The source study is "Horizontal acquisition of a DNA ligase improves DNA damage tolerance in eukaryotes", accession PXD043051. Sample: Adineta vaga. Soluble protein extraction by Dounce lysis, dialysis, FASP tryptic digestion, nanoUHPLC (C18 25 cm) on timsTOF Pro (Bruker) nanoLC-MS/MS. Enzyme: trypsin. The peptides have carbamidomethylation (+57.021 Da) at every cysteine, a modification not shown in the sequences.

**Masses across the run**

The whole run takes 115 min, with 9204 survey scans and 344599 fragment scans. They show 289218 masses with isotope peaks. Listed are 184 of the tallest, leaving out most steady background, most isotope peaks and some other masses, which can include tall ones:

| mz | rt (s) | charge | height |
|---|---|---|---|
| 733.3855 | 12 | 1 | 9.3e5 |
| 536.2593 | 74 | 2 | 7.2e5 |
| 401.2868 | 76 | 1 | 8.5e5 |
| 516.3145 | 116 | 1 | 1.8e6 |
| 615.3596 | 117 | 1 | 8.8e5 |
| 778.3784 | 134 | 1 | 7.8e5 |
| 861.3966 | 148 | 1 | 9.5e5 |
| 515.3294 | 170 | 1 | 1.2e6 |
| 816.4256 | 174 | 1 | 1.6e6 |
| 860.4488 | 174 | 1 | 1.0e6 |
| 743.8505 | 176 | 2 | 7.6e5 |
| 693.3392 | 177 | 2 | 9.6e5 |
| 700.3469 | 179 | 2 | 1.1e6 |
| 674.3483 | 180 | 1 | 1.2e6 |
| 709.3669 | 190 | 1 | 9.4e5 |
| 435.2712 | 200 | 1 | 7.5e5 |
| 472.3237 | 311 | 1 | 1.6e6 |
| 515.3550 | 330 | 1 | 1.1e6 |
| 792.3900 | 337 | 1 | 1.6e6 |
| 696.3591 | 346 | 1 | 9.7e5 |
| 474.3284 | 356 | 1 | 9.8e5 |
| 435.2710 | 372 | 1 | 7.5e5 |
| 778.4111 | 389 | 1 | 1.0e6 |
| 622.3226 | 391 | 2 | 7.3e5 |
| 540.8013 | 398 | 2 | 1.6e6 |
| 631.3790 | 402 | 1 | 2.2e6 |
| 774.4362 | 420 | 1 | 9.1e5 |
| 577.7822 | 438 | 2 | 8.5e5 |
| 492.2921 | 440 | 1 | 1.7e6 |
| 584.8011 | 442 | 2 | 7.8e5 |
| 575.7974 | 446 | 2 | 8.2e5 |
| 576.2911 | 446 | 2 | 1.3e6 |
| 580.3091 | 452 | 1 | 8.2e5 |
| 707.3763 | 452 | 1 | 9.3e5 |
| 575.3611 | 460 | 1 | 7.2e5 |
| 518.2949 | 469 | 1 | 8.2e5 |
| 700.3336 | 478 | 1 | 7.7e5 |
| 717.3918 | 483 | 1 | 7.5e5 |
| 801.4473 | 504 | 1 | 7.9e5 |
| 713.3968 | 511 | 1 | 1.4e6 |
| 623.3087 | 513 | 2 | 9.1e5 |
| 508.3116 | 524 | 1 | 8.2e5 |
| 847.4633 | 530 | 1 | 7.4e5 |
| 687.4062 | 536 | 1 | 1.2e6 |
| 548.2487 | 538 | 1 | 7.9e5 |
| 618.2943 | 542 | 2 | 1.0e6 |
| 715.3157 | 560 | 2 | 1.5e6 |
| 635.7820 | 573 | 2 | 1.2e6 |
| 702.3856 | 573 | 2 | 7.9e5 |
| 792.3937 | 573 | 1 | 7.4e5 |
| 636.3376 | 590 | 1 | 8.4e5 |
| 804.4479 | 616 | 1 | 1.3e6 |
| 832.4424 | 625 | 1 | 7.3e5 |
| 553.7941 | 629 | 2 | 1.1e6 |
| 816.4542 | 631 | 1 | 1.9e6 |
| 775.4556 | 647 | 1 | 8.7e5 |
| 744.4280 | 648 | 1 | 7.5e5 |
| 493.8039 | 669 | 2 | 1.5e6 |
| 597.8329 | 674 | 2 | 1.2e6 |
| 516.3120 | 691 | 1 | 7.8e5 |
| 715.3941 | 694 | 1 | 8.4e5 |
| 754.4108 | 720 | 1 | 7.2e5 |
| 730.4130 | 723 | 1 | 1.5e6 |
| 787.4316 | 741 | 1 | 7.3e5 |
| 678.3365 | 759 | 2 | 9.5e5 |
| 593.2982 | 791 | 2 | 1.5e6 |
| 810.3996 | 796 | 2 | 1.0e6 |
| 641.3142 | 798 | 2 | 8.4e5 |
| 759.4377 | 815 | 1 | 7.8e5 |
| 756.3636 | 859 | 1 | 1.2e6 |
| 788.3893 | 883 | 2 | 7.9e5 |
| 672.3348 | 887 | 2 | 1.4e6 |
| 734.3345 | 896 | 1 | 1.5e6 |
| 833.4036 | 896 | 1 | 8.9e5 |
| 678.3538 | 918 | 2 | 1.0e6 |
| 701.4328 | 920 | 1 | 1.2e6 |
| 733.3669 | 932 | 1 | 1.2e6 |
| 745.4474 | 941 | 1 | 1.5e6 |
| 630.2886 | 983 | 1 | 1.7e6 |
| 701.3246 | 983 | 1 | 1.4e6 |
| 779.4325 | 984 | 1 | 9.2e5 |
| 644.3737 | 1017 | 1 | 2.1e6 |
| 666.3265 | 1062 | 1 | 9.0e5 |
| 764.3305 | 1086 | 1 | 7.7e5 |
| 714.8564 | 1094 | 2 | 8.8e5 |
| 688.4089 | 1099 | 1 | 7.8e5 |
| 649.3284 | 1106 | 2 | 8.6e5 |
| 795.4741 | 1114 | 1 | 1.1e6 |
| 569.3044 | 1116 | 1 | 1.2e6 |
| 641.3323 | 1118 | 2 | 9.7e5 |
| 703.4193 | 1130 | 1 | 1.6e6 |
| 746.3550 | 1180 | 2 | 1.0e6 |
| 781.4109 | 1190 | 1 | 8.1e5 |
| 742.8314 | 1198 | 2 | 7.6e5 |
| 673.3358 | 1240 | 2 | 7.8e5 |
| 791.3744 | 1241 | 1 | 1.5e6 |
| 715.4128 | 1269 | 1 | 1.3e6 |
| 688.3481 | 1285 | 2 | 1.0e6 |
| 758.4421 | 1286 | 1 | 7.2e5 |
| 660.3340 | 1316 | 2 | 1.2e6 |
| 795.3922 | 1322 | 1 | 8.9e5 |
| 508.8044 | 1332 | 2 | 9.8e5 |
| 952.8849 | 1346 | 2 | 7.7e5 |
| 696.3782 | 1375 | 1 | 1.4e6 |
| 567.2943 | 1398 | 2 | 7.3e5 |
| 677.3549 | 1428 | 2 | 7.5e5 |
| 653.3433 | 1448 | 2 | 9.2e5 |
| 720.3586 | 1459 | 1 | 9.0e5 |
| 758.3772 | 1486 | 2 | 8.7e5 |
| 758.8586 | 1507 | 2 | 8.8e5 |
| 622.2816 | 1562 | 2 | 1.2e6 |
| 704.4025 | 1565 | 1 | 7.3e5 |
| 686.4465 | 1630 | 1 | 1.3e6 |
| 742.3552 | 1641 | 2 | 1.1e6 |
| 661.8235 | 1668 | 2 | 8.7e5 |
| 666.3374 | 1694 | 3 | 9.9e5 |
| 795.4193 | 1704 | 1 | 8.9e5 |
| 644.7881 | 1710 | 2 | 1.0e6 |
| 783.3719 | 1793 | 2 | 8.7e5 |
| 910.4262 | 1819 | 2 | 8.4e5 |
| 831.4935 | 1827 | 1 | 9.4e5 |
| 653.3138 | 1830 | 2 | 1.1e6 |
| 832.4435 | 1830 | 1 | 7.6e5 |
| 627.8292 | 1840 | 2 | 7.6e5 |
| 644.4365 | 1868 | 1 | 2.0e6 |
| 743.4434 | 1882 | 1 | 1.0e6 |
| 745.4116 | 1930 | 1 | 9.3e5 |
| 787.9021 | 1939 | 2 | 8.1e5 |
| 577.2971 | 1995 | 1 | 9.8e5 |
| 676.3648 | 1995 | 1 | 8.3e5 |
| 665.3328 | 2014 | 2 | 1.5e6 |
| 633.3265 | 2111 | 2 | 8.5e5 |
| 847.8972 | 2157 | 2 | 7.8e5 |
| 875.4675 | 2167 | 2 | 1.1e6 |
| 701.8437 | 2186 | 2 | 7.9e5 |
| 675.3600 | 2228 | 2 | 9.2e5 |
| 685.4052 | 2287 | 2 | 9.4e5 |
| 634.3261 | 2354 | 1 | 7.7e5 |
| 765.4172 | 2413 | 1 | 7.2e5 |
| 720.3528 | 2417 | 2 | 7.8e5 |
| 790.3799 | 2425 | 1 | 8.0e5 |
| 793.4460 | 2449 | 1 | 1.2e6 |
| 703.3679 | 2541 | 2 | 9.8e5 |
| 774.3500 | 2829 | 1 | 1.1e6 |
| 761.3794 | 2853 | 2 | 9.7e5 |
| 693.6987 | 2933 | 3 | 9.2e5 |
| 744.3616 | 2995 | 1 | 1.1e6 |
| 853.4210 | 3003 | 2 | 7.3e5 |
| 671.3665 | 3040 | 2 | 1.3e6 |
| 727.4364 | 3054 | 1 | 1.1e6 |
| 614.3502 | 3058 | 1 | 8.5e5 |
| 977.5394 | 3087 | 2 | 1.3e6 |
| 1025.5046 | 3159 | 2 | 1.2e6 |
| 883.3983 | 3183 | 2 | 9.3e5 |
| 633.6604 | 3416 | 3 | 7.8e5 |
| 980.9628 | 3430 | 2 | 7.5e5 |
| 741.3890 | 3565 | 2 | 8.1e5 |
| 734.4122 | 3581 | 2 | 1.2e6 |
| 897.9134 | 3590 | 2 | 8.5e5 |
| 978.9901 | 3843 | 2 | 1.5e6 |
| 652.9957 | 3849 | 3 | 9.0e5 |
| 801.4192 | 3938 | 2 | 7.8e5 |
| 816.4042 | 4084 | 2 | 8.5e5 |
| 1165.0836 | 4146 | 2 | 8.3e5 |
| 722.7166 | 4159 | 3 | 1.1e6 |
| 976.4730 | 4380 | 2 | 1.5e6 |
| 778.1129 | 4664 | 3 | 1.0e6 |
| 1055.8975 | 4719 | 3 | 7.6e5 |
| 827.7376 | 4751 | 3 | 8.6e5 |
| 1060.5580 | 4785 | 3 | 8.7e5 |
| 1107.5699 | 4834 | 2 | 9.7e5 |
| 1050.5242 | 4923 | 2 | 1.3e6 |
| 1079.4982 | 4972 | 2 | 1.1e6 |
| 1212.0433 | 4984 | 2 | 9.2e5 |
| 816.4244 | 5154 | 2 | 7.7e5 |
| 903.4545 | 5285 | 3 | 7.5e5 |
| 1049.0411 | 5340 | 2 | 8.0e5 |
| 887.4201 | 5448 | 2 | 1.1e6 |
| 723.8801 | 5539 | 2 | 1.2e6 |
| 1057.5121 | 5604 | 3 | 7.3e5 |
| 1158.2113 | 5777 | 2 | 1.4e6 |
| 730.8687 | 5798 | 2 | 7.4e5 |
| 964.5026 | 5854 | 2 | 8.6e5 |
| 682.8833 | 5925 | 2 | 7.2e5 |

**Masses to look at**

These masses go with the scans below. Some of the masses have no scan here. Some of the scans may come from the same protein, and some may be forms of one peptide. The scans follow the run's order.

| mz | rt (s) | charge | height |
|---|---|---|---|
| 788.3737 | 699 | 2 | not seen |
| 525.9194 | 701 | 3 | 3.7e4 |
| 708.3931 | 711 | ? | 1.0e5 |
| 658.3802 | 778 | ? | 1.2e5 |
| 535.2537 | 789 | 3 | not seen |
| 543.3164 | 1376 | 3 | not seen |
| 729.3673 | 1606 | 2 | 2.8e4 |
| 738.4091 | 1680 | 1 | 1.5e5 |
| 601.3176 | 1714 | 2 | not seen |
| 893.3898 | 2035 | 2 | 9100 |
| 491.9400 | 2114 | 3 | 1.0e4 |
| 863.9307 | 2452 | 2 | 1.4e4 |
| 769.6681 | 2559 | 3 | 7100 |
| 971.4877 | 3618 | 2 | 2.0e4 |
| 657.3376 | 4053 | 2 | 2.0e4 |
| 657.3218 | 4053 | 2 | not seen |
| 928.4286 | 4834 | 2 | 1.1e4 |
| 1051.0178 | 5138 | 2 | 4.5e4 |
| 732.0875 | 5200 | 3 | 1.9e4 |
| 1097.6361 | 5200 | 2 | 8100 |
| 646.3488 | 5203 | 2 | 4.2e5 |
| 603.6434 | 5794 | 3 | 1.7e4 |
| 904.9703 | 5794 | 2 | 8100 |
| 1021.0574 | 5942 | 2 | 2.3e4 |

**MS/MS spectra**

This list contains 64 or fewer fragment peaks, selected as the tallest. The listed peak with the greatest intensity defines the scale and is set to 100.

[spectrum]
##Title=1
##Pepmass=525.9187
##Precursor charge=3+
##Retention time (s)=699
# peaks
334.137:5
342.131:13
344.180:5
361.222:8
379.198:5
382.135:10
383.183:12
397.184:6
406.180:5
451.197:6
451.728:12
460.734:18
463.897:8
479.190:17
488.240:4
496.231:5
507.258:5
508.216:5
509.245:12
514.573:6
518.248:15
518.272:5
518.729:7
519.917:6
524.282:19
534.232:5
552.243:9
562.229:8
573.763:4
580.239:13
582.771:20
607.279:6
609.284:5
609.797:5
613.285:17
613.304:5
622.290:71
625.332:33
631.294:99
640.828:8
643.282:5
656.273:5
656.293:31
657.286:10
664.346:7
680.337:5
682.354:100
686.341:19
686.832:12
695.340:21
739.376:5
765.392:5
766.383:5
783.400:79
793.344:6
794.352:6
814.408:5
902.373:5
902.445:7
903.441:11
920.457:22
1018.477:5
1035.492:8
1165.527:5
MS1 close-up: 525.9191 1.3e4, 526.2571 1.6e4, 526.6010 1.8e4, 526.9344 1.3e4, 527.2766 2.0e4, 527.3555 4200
First choice: DAKPEDHTGTYSVR, probability 99%
Protein: a variant or close relative of Uncharacterized protein (EDS130_LOCUS24124, A0A814UUX1, Adineta ricciae)
Fragment matches: int PED (342.131), y3 (361.222), int EDH (382.135), b7^2 (397.184), y8-18^2 (451.728), y8^2 (460.734), y12^3 (463.897), int PEDH (479.190), y4-17 (507.258), y9-18^2 (509.245), y9^2 (518.248), p-18^3 (519.917), y4 (524.282), y10-18^2 (573.763), int PEDHT (580.239), y10^2 (582.771), y11-18^2 (622.290), y5 (625.332), y11^2 (631.294), b12-17^2 (643.282), b6 (656.293), y6-18 (664.346), y6 (682.354), y12-18^2 (686.341), y12-17^2 (686.832), y12^2 (695.340), y7-18 (765.392), y7-17 (766.383), y7 (783.400), b7 (793.344), b7 isotope (794.352), y8-18 (902.445), y8-17 (903.441), y8 (920.457), y9-17 (1018.477), y9 (1035.492)

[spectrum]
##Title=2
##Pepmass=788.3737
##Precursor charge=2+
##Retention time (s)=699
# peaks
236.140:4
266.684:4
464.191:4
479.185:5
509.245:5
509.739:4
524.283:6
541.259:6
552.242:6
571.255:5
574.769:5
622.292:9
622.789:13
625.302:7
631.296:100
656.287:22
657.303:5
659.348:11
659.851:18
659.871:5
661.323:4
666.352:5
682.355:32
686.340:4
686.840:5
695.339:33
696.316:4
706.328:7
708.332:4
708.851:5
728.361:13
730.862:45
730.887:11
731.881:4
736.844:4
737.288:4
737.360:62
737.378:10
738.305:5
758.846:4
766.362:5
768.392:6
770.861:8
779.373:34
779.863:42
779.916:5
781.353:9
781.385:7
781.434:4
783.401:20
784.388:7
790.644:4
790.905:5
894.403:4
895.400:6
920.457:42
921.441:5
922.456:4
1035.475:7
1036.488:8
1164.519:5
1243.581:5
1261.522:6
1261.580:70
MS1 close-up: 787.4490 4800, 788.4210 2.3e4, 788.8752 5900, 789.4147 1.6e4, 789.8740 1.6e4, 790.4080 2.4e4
The same neutral mass as scan 1, in a different charge state and at about the same time. The peaks in common include that scan's b6, y4, y6, y7, y8, y9, y11^2 and y12^2.
First choice: DAKPEDHTGTYSVR, probability 99%
Protein: a variant or close relative of Uncharacterized protein (EDS130_LOCUS24124, A0A814UUX1, Adineta ricciae)
Fragment matches: int PEDH (479.185), y9-18^2 (509.245), y9-17^2 (509.739), y4 (524.283), b5 (541.259), y11-18^2 (622.292), y11-17^2 (622.789), y11^2 (631.296), b6 (656.287), y6 (682.355), y12-18^2 (686.340), y12-17^2 (686.840), y12^2 (695.339), y13^2 (730.862), y7-17 (766.362), p-18^2 (779.373), p-17^2 (779.863), y7 (783.401), b8 (894.403), y8 (920.457), y9 (1035.475), y10 (1164.519), y11-18 (1243.581), y11 (1261.580)

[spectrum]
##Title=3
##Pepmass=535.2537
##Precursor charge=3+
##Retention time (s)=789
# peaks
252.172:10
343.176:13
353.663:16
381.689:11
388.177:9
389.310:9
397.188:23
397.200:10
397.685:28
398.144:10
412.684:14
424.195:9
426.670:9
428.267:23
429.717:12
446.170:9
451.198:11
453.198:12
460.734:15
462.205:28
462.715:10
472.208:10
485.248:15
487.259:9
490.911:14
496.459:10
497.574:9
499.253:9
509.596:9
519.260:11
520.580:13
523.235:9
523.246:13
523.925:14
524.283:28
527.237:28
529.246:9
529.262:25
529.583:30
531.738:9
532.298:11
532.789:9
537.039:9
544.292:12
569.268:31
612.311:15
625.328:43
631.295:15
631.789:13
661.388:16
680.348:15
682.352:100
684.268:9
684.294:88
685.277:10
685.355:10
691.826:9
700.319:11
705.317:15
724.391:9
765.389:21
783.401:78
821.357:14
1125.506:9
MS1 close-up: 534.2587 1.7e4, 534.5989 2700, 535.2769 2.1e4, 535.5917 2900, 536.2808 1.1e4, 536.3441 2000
First choice: [Formyl]-DAKPEDHTGTYSVR, probability 35%
Protein: a variant or close relative of Uncharacterized protein (EDS130_LOCUS24124, A0A814UUX1, Adineta ricciae), if the peptide is right
Fragment matches: y8^2 (460.734), y4 (524.283), p-18^3 (529.246), y5 (625.328), y11^2 (631.295), y6 (682.352), y7-18 (765.389), y7 (783.401)

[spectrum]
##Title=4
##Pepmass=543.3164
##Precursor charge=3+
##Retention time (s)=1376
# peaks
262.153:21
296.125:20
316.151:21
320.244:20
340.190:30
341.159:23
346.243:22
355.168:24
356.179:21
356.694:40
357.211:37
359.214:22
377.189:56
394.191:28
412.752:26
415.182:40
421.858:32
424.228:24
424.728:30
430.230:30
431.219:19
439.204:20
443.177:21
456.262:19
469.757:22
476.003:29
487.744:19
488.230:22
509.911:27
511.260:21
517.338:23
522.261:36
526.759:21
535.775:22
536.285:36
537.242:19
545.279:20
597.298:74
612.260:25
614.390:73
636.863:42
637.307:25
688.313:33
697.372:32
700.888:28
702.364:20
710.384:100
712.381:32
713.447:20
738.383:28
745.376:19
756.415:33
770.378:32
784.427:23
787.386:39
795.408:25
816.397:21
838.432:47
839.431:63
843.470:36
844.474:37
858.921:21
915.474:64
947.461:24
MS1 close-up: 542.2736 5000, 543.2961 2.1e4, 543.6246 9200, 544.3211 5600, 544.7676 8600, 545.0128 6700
First choice: VKEVESDKVPVAVTK, probability 90%
Protein: a variant or close relative of Uncharacterized protein (EDS130_LOCUS24124, A0A814UUX1, Adineta ricciae)
Fragment matches: b3-17 (340.190), b3 (357.211), b7^2 (394.191), y5 (517.338), y6 (614.390), y13^2 (700.888), y7 (713.447), y14-17^2 (756.415), b7 (787.386), b8 (915.474)

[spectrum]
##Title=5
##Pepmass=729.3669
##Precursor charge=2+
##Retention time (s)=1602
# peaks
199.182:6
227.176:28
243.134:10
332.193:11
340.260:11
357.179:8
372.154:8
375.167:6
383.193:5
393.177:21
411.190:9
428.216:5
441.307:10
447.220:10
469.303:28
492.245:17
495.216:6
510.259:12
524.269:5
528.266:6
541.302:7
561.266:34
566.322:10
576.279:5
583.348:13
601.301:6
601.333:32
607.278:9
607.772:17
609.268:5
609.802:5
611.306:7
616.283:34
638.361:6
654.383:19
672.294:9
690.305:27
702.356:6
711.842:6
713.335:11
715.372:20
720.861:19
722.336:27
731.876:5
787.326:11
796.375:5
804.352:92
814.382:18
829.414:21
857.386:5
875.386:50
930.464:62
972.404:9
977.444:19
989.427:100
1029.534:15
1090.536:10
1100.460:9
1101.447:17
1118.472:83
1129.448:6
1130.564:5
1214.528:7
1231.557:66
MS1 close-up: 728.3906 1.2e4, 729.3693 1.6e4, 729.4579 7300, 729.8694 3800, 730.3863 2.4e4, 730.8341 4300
First choice: no confident match

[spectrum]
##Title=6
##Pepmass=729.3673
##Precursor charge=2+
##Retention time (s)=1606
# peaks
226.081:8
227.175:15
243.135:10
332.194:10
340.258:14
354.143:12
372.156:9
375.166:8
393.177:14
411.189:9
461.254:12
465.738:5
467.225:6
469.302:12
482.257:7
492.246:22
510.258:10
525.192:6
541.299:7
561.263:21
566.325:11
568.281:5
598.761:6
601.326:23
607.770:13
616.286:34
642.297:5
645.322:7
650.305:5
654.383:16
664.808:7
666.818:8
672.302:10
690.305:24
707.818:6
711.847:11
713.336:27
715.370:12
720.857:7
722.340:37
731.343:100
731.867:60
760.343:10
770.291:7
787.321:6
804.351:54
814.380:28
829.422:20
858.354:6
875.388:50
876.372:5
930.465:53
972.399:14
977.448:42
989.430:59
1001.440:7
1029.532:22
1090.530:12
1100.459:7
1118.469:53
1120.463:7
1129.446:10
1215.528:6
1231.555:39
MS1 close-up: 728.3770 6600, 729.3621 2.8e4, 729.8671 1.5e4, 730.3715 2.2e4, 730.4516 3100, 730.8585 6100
First choice: none found

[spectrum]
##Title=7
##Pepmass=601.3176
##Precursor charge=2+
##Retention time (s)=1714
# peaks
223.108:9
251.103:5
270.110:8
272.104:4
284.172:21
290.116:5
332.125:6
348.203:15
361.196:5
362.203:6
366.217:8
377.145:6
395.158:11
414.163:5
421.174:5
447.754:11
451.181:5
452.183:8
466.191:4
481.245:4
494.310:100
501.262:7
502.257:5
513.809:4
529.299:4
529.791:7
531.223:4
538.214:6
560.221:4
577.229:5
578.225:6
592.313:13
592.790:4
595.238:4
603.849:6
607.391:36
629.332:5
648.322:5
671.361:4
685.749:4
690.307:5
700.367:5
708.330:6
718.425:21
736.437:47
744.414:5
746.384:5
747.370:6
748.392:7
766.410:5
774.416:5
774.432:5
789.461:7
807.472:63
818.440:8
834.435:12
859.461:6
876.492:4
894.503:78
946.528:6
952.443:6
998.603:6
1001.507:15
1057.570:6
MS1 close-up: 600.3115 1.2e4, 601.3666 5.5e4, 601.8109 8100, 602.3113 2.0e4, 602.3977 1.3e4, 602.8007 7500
First choice: GSYSAEIPIHK, probability 99%
Protein: a variant or close relative of Uncharacterized protein (EDS130_LOCUS24124, A0A814UUX1, Adineta ricciae)
Fragment matches: int SY-28 (223.108), int SY (251.103), y2 (284.172), b3-18 (290.116), int PIH (348.203), b4-18 (377.145), b4 (395.158), y8^2 (447.754), int YSAE (451.181), b5 (466.191), y4 (494.310), b6-18 (577.229), p-18^2 (592.313), b6 (595.238), y5 (607.391), b7-18 (690.307), b7 (708.330), y6-18 (718.425), y6 (736.437), y7-18 (789.461), y7 (807.472), y8-18 (876.492), y8 (894.503), y9 (1057.570)

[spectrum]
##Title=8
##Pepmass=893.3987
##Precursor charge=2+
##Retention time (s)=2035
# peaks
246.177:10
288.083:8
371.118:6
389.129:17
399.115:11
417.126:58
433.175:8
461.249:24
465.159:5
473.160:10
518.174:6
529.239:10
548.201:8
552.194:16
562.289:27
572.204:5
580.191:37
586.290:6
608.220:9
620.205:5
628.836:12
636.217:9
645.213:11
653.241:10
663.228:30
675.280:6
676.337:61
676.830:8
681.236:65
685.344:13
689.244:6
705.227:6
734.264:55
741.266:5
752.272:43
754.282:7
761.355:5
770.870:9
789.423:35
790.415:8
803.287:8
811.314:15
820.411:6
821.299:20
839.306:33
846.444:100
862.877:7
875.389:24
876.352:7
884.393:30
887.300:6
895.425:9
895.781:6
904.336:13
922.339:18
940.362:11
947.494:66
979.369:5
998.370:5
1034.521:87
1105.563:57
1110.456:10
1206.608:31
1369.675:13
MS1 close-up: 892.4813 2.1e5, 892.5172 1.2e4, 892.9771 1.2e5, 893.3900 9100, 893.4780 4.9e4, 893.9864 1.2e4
First choice: DDGEYTASTGLNTSQAR, probability 99%
Protein: Uncharacterized protein (EDS130_LOCUS24124, A0A814UUX1, Adineta ricciae)
Fragment matches: b3 (288.083), a4 (389.129), b4-18 (399.115), b4 (417.126), y4 (461.249), int DGEY (465.159), a5 (552.194), y5 (562.289), b5 (580.191), a6 (653.241), b6-18 (663.228), y6 (676.337), y13-17^2 (676.830), b6 (681.236), y13^2 (685.344), b7-18 (734.264), b7 (752.272), y7 (789.423), a8 (811.314), b8-18 (821.299), b8 (839.306), y8 (846.444), p-18^2 (884.393), b9-18 (922.339), b9 (940.362), y9 (947.494), b10-18 (979.369), y10 (1034.521), y11 (1105.563), b11 (1110.456), y12 (1206.608), y13 (1369.675)

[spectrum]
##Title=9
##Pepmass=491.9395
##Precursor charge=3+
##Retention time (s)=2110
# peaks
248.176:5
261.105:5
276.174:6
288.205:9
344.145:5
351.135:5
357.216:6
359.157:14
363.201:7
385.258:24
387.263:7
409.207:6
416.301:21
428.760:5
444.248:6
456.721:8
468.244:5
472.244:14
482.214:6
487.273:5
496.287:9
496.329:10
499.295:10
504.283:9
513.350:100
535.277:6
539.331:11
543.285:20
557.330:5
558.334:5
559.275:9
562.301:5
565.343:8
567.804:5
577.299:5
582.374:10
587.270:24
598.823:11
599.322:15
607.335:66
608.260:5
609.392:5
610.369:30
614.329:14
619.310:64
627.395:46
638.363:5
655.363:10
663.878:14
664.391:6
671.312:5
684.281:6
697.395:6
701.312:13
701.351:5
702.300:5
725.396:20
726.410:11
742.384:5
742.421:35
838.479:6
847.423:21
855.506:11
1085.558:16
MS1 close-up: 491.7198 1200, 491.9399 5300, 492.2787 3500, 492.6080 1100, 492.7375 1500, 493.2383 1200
First choice: FIKDDIN[Deamidated]NPIRK, probability 99%
Protein: a variant or close relative of Uncharacterized protein (EDS130_LOCUS24124, A0A814UUX1, Adineta ricciae)
Fragment matches: int DDI (344.145), int IKD (357.216), int KDD (359.157), y6-17^2 (363.201), y3 (416.301), int IKDD (472.244), y4-17 (496.329), b4 (504.283), y4 (513.350), y9^2 (543.285), b10-18^2 (577.299), y10-17^2 (598.823), y10-17^2 isotope (599.322), y10^2 (607.335), y5-17 (610.369), b5 (619.310), y5 (627.395), y11-17^2 (655.363), y11^2 (663.878), y6-17 (725.396), y6 (742.421), y7-17 (838.479), b7 (847.423), y7 (855.506), y9 (1085.558)

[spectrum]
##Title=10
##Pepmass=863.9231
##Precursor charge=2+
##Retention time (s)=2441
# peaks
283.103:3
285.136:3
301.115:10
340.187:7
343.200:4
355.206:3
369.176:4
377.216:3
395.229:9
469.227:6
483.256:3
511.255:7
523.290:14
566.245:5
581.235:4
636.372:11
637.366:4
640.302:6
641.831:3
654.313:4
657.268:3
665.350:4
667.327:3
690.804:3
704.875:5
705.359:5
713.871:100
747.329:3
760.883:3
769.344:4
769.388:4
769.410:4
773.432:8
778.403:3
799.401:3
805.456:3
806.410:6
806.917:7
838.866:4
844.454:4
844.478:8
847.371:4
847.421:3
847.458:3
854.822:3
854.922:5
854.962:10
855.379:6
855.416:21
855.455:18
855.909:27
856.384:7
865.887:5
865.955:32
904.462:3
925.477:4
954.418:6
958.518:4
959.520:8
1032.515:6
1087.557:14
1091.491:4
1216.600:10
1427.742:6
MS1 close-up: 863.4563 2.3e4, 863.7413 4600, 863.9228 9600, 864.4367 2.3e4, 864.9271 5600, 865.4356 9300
First choice: DGQPIEENAHIQFTK, probability 99%
Protein: a variant or close relative of Uncharacterized protein (EDS130_LOCUS24124, A0A814UUX1, Adineta ricciae)
Fragment matches: b3-18 (283.103), b3 (301.115), int PIE (340.187), y3-18 (377.216), y3 (395.229), int PIEE (469.227), a5 (483.256), b5 (511.255), y4 (523.290), y5 (636.372), b6 (640.302), int PIEENA (654.313), y11^2 (665.350), y12-18^2 (704.875), y12-17^2 (705.359), y12^2 (713.871), b7 (769.344), y13-17^2 (769.388), y6 (773.432), y14^2 (806.410), y14^2 isotope (806.917), y7 (844.478), p-18^2 (854.922), p-17^2 (855.416), b9 (954.418), y8 (958.518), y9 (1087.557), b10 (1091.491), y10 (1216.600)

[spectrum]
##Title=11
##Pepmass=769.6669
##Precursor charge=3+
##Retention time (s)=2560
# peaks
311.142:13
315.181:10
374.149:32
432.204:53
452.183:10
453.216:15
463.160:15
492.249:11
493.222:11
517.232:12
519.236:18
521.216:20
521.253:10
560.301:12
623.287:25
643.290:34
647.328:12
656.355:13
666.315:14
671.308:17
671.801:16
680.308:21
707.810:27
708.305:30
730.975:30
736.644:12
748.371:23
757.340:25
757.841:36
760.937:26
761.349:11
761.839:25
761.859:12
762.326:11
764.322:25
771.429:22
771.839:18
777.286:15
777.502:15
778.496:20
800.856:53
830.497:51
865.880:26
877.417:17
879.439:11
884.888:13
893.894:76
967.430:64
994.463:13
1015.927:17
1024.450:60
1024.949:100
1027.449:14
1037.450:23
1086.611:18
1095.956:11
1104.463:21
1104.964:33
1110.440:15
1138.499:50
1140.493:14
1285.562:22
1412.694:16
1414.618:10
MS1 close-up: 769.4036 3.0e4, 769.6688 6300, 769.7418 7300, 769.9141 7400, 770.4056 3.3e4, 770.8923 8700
First choice: no peptide assigned

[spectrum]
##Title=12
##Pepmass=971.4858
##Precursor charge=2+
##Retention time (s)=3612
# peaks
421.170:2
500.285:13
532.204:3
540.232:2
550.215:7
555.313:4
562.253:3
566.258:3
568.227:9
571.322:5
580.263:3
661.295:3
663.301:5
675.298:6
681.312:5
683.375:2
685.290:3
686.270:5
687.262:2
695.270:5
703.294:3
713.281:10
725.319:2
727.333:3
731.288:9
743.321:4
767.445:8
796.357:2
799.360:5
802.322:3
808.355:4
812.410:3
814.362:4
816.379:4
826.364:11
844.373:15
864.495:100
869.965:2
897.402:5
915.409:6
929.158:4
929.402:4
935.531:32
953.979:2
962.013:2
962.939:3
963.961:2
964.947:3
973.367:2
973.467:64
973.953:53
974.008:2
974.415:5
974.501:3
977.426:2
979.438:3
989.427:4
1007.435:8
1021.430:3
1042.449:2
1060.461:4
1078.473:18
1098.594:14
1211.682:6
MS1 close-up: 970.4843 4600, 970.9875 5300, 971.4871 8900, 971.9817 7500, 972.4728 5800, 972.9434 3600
First choice: YTSTDYLYAPPVAPVER, probability 99%
Protein: a variant or close relative of Uncharacterized protein (EDS130_LOCUS24124, A0A814UUX1, Adineta ricciae)
Fragment matches: y4 (500.285), a5 (540.232), b5-18 (550.215), b5 (568.227), y5 (571.322), a6 (703.294), b6-18 (713.281), b6 (731.288), y7 (767.445), a7 (816.379), b7-18 (826.364), b7 (844.373), y8 (864.495), y9 (935.531), a8 (979.438), b8-18 (989.427), b8 (1007.435), b9-18 (1060.461), b9 (1078.473), y10 (1098.594), y11 (1211.682)

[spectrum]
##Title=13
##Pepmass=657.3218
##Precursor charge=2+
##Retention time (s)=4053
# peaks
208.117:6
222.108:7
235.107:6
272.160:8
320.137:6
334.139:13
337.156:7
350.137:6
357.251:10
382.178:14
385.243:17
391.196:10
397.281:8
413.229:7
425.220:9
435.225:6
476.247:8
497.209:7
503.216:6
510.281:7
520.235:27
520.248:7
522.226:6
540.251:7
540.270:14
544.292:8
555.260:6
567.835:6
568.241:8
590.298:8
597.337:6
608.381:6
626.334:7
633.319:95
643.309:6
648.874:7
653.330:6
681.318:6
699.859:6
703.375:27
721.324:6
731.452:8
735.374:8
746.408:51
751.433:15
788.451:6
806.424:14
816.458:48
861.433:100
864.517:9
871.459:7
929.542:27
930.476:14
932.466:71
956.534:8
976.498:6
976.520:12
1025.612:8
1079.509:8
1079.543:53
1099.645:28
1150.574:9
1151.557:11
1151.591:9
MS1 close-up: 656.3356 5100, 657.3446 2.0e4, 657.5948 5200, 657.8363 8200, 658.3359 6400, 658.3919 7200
First choice: YAFADILESER, probability 99%
Protein: Uncharacterized protein (EDS130_LOCUS24124, A0A814UUX1, Adineta ricciae)
Fragment matches: b2 (235.107), int FAD (334.139), b3 (382.178), y3 (391.196), y4-17 (503.216), y4 (520.235), y9^2 (540.270), b5 (568.241), y5 (633.319), a6 (653.330), b6 (681.318), y6 (746.408), y7 (861.433), y8 (932.466), y9 (1079.543), y10 (1150.574)

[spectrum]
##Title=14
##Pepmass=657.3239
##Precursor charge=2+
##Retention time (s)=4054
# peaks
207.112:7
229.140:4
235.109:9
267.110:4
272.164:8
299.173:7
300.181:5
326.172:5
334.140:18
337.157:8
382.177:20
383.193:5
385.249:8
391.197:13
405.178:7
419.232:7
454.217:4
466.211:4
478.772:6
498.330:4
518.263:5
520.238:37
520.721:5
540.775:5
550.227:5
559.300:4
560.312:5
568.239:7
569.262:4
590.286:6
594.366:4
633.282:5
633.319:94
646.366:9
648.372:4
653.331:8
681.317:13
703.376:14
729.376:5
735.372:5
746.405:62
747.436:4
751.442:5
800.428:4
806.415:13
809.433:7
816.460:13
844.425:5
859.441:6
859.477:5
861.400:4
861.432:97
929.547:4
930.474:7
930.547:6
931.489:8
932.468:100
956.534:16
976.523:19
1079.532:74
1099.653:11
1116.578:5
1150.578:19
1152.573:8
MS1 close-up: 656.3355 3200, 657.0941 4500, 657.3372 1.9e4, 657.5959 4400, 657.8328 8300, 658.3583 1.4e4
The same precursor as scan 13 and at about the same time. The peaks in common include scan 13's y3, y4, y5, y6, y7, y8, y9 and y10.
First choice: YAFADILESER, probability 99%
Protein: Uncharacterized protein (EDS130_LOCUS24124, A0A814UUX1, Adineta ricciae)
Fragment matches: a2 (207.112), b2 (235.109), int FAD (334.140), b3 (382.177), y3 (391.197), int AFAD (405.178), y4 (520.238), b5-18 (550.227), b5 (568.239), y5 (633.319), a6 (653.331), b6 (681.317), y6-17 (729.376), y6 (746.405), y7 (861.432), y8 (932.468), y9 (1079.532), y10 (1150.578)

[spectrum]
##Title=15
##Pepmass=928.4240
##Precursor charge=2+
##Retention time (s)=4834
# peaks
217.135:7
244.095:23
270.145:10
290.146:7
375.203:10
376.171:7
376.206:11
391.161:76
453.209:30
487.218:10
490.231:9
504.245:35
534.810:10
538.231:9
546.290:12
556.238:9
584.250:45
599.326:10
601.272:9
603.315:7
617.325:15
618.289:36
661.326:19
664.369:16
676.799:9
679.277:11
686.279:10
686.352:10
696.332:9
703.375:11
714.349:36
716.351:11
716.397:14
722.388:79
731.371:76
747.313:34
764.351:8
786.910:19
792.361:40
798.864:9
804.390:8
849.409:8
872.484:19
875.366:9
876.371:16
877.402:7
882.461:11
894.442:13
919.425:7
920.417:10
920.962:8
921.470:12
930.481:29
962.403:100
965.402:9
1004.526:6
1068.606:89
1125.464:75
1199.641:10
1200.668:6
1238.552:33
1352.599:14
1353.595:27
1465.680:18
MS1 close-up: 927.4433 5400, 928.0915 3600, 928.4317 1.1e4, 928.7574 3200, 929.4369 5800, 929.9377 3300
First choice: DQFLNLYSQYMYDR, probability 99%
Protein: Uncharacterized protein (EDS130_LOCUS24124, A0A814UUX1, Adineta ricciae)
Fragment matches: b2 (244.095), y2 (290.146), int FLN (375.203), b3 (391.161), y3 (453.209), b4-17 (487.218), b4 (504.245), y4 (584.250), b5 (618.289), y10^2 (676.799), a6 (703.375), b6-17 (714.349), b6 (731.371), y5 (747.313), y6 (875.366), b7-17 (877.402), b7 (894.442), y7 (962.403), y8 (1125.464), y9 (1238.552), y10 (1352.599), y11 (1465.680)

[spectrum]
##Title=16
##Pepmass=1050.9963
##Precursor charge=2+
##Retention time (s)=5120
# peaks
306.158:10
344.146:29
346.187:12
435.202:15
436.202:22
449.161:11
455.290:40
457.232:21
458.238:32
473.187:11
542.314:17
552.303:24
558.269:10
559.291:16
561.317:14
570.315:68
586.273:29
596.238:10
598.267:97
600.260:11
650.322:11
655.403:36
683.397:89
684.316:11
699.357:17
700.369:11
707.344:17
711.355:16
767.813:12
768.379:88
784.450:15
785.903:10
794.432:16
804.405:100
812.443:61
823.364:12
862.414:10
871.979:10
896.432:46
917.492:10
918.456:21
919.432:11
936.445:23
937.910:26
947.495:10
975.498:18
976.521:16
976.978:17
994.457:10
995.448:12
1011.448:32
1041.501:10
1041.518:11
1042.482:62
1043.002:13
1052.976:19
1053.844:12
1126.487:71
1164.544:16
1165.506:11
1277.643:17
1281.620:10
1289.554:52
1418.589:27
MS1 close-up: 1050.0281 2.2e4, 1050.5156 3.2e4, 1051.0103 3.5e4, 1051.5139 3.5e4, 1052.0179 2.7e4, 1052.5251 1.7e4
First choice: LLLDDIEYDDQGLYEMR, probability 99%
Protein: a variant or close relative of Uncharacterized protein (EDS130_LOCUS24124, A0A814UUX1, Adineta ricciae)
Fragment matches: y2 (306.158), int LDD (344.146), y3 (435.202), b4 (455.290), int LLDD (457.232), int DDIE (473.187), b5-18 (552.303), b5 (570.315), y4 (598.267), a6 (655.403), b6 (683.397), y5 (711.355), y6 (768.379), a7 (784.450), b7-18 (794.432), b7 (812.443), y7 (896.432), y15^2 (937.910), b8 (975.498), y16^2 (994.457), y8 (1011.448), p-17^2 (1042.482), y9 (1126.487), y10 (1289.554), y11 (1418.589)

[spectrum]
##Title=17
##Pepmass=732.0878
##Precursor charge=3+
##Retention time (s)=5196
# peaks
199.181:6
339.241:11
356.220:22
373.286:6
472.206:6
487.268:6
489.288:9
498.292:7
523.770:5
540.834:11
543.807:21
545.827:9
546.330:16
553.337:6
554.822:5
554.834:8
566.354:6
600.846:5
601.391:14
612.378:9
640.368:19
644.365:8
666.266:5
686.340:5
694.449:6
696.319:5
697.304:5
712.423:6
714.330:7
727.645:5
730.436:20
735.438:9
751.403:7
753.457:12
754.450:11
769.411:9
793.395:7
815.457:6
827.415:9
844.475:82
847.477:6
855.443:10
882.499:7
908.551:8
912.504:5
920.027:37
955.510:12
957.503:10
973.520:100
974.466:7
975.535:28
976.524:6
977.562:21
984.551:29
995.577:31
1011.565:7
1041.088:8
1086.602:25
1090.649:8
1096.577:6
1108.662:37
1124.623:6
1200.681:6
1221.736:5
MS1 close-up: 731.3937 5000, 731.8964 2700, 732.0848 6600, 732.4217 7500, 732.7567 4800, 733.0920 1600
First choice: LIEPLKDVSLIENEDLILK, probability 99%
Protein: a variant or close relative of Uncharacterized protein (EDS130_LOCUS24124, A0A814UUX1, Adineta ricciae)
Fragment matches: a2 (199.181), int PLK (339.241), b3 (356.220), y3 (373.286), int NEDL (472.206), y8^2 (487.268), b9-18^2 (489.288), b9^2 (498.292), y9^2 (543.807), b10-18^2 (545.827), int PLKDV (553.337), b10^2 (554.834), b5 (566.354), y5 (601.391), int PLKDVS (640.368), b6 (694.449), y6-18 (712.423), y6 (730.436), y7 (844.475), b8 (908.551), y16^2 (920.027), y8-18 (955.510), y8 (973.520), y17-18^2 (975.535), b9-18 (977.562), y17^2 (984.551), b9 (995.577), y18^2 (1041.088), y9 (1086.602), b10-18 (1090.649), b10 (1108.662), b11 (1221.736)

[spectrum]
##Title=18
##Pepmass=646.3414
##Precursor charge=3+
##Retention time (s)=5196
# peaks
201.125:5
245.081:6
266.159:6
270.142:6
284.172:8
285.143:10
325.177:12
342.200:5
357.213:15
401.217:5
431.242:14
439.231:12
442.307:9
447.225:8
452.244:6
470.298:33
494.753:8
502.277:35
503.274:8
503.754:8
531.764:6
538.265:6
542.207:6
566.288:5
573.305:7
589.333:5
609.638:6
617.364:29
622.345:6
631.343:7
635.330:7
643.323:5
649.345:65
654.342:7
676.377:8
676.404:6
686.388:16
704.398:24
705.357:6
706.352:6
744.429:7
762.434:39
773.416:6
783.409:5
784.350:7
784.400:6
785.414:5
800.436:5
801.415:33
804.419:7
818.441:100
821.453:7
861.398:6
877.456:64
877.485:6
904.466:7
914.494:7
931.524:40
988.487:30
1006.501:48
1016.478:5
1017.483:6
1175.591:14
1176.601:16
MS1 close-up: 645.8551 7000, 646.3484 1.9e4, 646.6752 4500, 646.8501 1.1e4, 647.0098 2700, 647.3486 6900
First choice: KDLLFSNIEDIFAFHK, probability 99%
Protein: Uncharacterized protein (EDS130_LOCUS24124, A0A814UUX1, Adineta ricciae)
Fragment matches: y2-18 (266.159), y2 (284.172), y5^2 (325.177), int DLL (342.200), b3 (357.213), y3 (431.242), y7^2 (439.231), int DIFA (447.225), b4 (470.298), y8-18^2 (494.753), y4 (502.277), y8^2 (503.754), b5 (617.364), y5 (649.345), a6 (676.404), b6-18 (686.388), b6 (704.398), y6 (762.434), b7-18 (800.436), b7-17 (801.415), b7 (818.441), y7 (877.456), b8-17 (914.494), b8 (931.524), y8-18 (988.487), y8 (1006.501), b10 (1175.591), b10 isotope (1176.601)

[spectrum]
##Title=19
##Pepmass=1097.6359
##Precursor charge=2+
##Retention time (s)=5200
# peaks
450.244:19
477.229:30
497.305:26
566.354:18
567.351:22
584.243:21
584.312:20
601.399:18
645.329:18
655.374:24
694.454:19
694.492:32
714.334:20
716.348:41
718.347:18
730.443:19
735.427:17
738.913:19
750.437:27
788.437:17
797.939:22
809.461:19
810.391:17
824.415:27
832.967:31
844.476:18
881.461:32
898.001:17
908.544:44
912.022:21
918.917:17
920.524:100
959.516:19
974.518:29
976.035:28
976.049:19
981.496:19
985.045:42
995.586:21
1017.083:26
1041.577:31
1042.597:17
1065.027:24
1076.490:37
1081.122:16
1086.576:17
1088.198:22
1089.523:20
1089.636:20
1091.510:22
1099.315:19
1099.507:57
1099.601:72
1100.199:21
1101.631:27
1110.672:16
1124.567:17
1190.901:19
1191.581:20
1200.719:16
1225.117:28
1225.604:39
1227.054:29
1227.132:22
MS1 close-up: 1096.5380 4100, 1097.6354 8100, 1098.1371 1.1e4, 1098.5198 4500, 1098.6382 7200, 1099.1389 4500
The same neutral mass as scan 17, in a different charge state and at about the same time. Recurring here: scan 17's b5, b6, b8, b9, y5, y6 and y7.
First choice: LIEPLKDVSLIENEDLILK, probability 90%
Protein: a variant or close relative of Uncharacterized protein (EDS130_LOCUS24124, A0A814UUX1, Adineta ricciae)
Fragment matches: b5 (566.354), y5 (601.399), b6 (694.454), y6 (730.443), b14-18^2 (788.437), b7 (809.461), y7 (844.476), b8 (908.544), b17-17^2 (959.516), y17-17^2 (976.035), b9 (995.586)

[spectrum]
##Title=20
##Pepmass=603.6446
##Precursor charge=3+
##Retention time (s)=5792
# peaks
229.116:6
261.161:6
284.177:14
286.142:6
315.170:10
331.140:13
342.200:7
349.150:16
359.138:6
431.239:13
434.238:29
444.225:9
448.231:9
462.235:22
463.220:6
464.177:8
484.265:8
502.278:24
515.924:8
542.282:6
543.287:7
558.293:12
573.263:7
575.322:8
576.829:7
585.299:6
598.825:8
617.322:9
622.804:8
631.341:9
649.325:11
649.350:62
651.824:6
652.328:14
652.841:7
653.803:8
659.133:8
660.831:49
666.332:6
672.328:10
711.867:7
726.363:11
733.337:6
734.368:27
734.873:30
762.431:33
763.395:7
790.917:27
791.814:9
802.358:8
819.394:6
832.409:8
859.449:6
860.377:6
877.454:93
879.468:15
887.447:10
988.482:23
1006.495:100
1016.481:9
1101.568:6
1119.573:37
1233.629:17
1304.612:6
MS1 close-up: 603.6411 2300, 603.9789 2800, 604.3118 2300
Against scan 18, the neutral mass is about 128.09 Da lighter. Recurring here: scan 18's y2, y3, y4, y5, y6, y7 and y8. Shifted by that mass: scan 18's b3 to 229.116 (b2 here), b4 to 342.200 (b3 here).
First choice: DLLFSNIEDIFAFHK, probability 99%
Protein: Uncharacterized protein (EDS130_LOCUS24124, A0A814UUX1, Adineta ricciae)
Fragment matches: b2 (229.116), int LF (261.161), y2 (284.177), int FSN-18 (331.140), b3 (342.200), int FSN (349.150), y3 (431.239), int LFSN (462.235), y4-18 (484.265), y4 (502.278), b5-18 (558.293), y10^2 (617.322), y5 (649.350), y11-18^2 (651.824), y11-17^2 (652.328), y11^2 (660.831), b6-18 (672.328), y12^2 (734.368), y12^2 isotope (734.873), y6 (762.431), y13^2 (790.917), y7-18 (859.449), y7 (877.454), y8-18 (988.482), y8 (1006.495), y9-18 (1101.568), y9 (1119.573), y10 (1233.629)

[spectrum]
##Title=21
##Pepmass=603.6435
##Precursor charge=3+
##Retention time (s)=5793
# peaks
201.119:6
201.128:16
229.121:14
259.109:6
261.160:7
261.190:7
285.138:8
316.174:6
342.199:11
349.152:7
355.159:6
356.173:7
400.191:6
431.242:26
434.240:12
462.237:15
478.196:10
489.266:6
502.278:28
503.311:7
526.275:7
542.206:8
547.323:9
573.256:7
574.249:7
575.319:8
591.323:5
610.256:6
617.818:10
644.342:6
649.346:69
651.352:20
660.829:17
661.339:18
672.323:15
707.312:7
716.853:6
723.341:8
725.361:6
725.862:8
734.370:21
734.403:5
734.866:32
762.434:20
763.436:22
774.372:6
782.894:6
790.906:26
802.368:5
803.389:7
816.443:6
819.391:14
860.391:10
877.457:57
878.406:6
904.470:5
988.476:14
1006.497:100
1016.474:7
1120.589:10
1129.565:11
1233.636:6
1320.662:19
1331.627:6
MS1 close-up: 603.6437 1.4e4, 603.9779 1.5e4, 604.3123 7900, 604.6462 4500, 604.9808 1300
Same precursor as scan 20 and at about the same time. The peaks in common include scan 20's y5, y6, y7, y8, y10, y11^2, y12^2 and y13^2.
First choice: DLLFSNIEDIFAFHK, probability 99%
Protein: Uncharacterized protein (EDS130_LOCUS24124, A0A814UUX1, Adineta ricciae)
Fragment matches: b2 (229.121), int LF (261.160), b3 (342.199), int FSN (349.152), int AFH (356.173), y3 (431.242), int LFSN (462.237), b4 (489.266), y4 (502.278), y5 (649.346), y11^2 (660.829), b6-18 (672.323), y12-18^2 (725.361), y12-17^2 (725.862), y12^2 (734.370), y12^2 isotope (734.866), y6 (762.434), y13^2 (790.906), y7 (877.457), y8-18 (988.476), y8 (1006.497), y10 (1233.636), y11 (1320.662)

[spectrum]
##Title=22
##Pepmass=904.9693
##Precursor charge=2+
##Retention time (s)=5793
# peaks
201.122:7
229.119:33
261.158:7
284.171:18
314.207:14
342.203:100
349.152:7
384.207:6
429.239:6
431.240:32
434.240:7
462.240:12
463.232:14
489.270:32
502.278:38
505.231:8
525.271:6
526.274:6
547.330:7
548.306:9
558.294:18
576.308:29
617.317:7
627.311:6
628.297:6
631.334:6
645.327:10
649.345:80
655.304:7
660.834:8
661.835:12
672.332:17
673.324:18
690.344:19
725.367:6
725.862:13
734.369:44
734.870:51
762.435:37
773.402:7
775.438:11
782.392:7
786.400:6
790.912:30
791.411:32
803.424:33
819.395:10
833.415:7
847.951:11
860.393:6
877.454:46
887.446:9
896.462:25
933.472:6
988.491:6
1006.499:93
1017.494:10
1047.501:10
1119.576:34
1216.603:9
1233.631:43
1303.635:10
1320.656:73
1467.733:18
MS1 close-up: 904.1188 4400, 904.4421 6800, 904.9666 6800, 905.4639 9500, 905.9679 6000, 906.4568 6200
The same neutral mass as scan 20, at another charge and at about the same time. Recurring here: that scan's y7, y8, y9, y10, y10^2, y11^2, y12^2 and y13^2.
First choice: DLLFSNIEDIFAFHK, probability 99%
Protein: Uncharacterized protein (EDS130_LOCUS24124, A0A814UUX1, Adineta ricciae)
Fragment matches: a2 (201.122), b2 (229.119), int LF (261.158), y2 (284.171), a3 (314.207), b3 (342.203), int FSN (349.152), y3 (431.240), b4 (489.270), y4 (502.278), int EDIF (505.231), a5 (548.306), b5-18 (558.294), b5 (576.308), y10^2 (617.317), y5 (649.345), y11^2 (660.834), b6-18 (672.332), b6-17 (673.324), b6 (690.344), y12-18^2 (725.367), y12-17^2 (725.862), y12^2 (734.369), y12^2 isotope (734.870), y6 (762.435), a7 (775.438), y13-17^2 (782.392), b7-17 (786.400), y13^2 (790.912), y13^2 isotope (791.411), b7 (803.424), y7 (877.454), p-17^2 (896.462), y8-18 (988.491), y8 (1006.499), b9 (1047.501), y9 (1119.576), y10-17 (1216.603), y10 (1233.631), y11-17 (1303.635), y11 (1320.656), y12 (1467.733)

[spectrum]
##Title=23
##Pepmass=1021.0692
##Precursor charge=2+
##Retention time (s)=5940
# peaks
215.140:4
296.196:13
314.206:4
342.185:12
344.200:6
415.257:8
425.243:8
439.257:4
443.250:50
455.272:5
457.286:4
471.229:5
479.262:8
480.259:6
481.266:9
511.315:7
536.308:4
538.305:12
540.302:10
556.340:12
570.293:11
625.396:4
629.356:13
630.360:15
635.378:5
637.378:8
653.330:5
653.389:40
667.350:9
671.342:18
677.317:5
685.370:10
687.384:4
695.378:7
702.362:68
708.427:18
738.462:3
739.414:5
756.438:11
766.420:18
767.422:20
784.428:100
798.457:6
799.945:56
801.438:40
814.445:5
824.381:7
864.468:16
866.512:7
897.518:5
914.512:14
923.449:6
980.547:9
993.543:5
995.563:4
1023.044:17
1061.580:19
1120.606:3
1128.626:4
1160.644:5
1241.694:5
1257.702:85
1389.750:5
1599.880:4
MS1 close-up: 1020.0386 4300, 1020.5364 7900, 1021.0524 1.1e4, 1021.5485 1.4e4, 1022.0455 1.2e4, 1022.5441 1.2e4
First choice: LTVEPLMPIFVVPLMDAR, probability 99%
Protein: Uncharacterized protein (EDS130_LOCUS24124, A0A814UUX1, Adineta ricciae)
Fragment matches: b2 (215.140), b3-18 (296.196), b3 (314.206), int PLM (342.185), a4 (415.257), b4-18 (425.243), int VEPL (439.257), b4 (443.250), int LMPI (455.272), int EPLM (471.229), b5 (540.302), a6 (625.396), y11^2 (629.356), b6-18 (635.378), b6 (653.389), y6 (702.362), a7 (756.438), b7-18 (766.420), b7 (784.428), y14^2 (799.945), y7 (801.438), y15^2 (864.468), y10 (1160.644), y11 (1257.702)

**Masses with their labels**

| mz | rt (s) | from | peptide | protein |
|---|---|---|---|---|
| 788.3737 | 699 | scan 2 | DAKPEDHTGTYSVR | a variant or close relative of Uncharacterized protein (A0A814UUX1) |
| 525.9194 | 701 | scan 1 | DAKPEDHTGTYSVR | a variant or close relative of Uncharacterized protein (A0A814UUX1) |
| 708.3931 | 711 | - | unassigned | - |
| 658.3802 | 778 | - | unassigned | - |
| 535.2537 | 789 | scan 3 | [Formyl]-DAKPEDHTGTYSVR (only a guess) | a variant or close relative of Uncharacterized protein (A0A814UUX1), if the peptide is right |
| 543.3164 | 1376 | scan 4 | VKEVESDKVPVAVTK | a variant or close relative of Uncharacterized protein (A0A814UUX1) |
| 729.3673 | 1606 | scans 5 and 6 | unassigned | - |
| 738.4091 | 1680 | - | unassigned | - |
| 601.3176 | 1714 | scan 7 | GSYSAEIPIHK | a variant or close relative of Uncharacterized protein (A0A814UUX1) |
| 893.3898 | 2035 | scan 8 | DDGEYTASTGLNTSQAR | Uncharacterized protein (A0A814UUX1) |
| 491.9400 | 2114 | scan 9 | FIKDDIN[Deamidated]NPIRK | a variant or close relative of Uncharacterized protein (A0A814UUX1) |
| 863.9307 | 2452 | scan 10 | DGQPIEENAHIQFTK | a variant or close relative of Uncharacterized protein (A0A814UUX1) |
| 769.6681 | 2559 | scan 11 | unassigned | - |
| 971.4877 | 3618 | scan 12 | YTSTDYLYAPPVAPVER | a variant or close relative of Uncharacterized protein (A0A814UUX1) |
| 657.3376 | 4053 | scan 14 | YAFADILESER | Uncharacterized protein (A0A814UUX1) |
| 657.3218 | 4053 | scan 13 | YAFADILESER | Uncharacterized protein (A0A814UUX1) |
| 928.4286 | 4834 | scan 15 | DQFLNLYSQYMYDR | Uncharacterized protein (A0A814UUX1) |
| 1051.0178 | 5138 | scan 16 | LLLDDIEYDDQGLYEMR | a variant or close relative of Uncharacterized protein (A0A814UUX1) |
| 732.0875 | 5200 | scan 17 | LIEPLKDVSLIENEDLILK | a variant or close relative of Uncharacterized protein (A0A814UUX1) |
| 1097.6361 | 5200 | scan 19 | LIEPLKDVSLIENEDLILK | a variant or close relative of Uncharacterized protein (A0A814UUX1) |
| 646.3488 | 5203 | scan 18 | KDLLFSNIEDIFAFHK | Uncharacterized protein (A0A814UUX1) |
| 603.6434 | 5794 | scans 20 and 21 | DLLFSNIEDIFAFHK | Uncharacterized protein (A0A814UUX1) |
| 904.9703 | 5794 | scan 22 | DLLFSNIEDIFAFHK | Uncharacterized protein (A0A814UUX1) |
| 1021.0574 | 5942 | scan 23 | LTVEPLMPIFVVPLMDAR | Uncharacterized protein (A0A814UUX1) |

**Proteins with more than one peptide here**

- Scans 1, 2, 4, 7, 8, 9, 10, 12, 13, 14, 15, 16, 17, 18, 19, 20, 21, 22 and 23: 14 peptides of Uncharacterized protein (EDS130_LOCUS24124, A0A814UUX1, Adineta ricciae) or of its close relatives. Scan 3 may belong here too.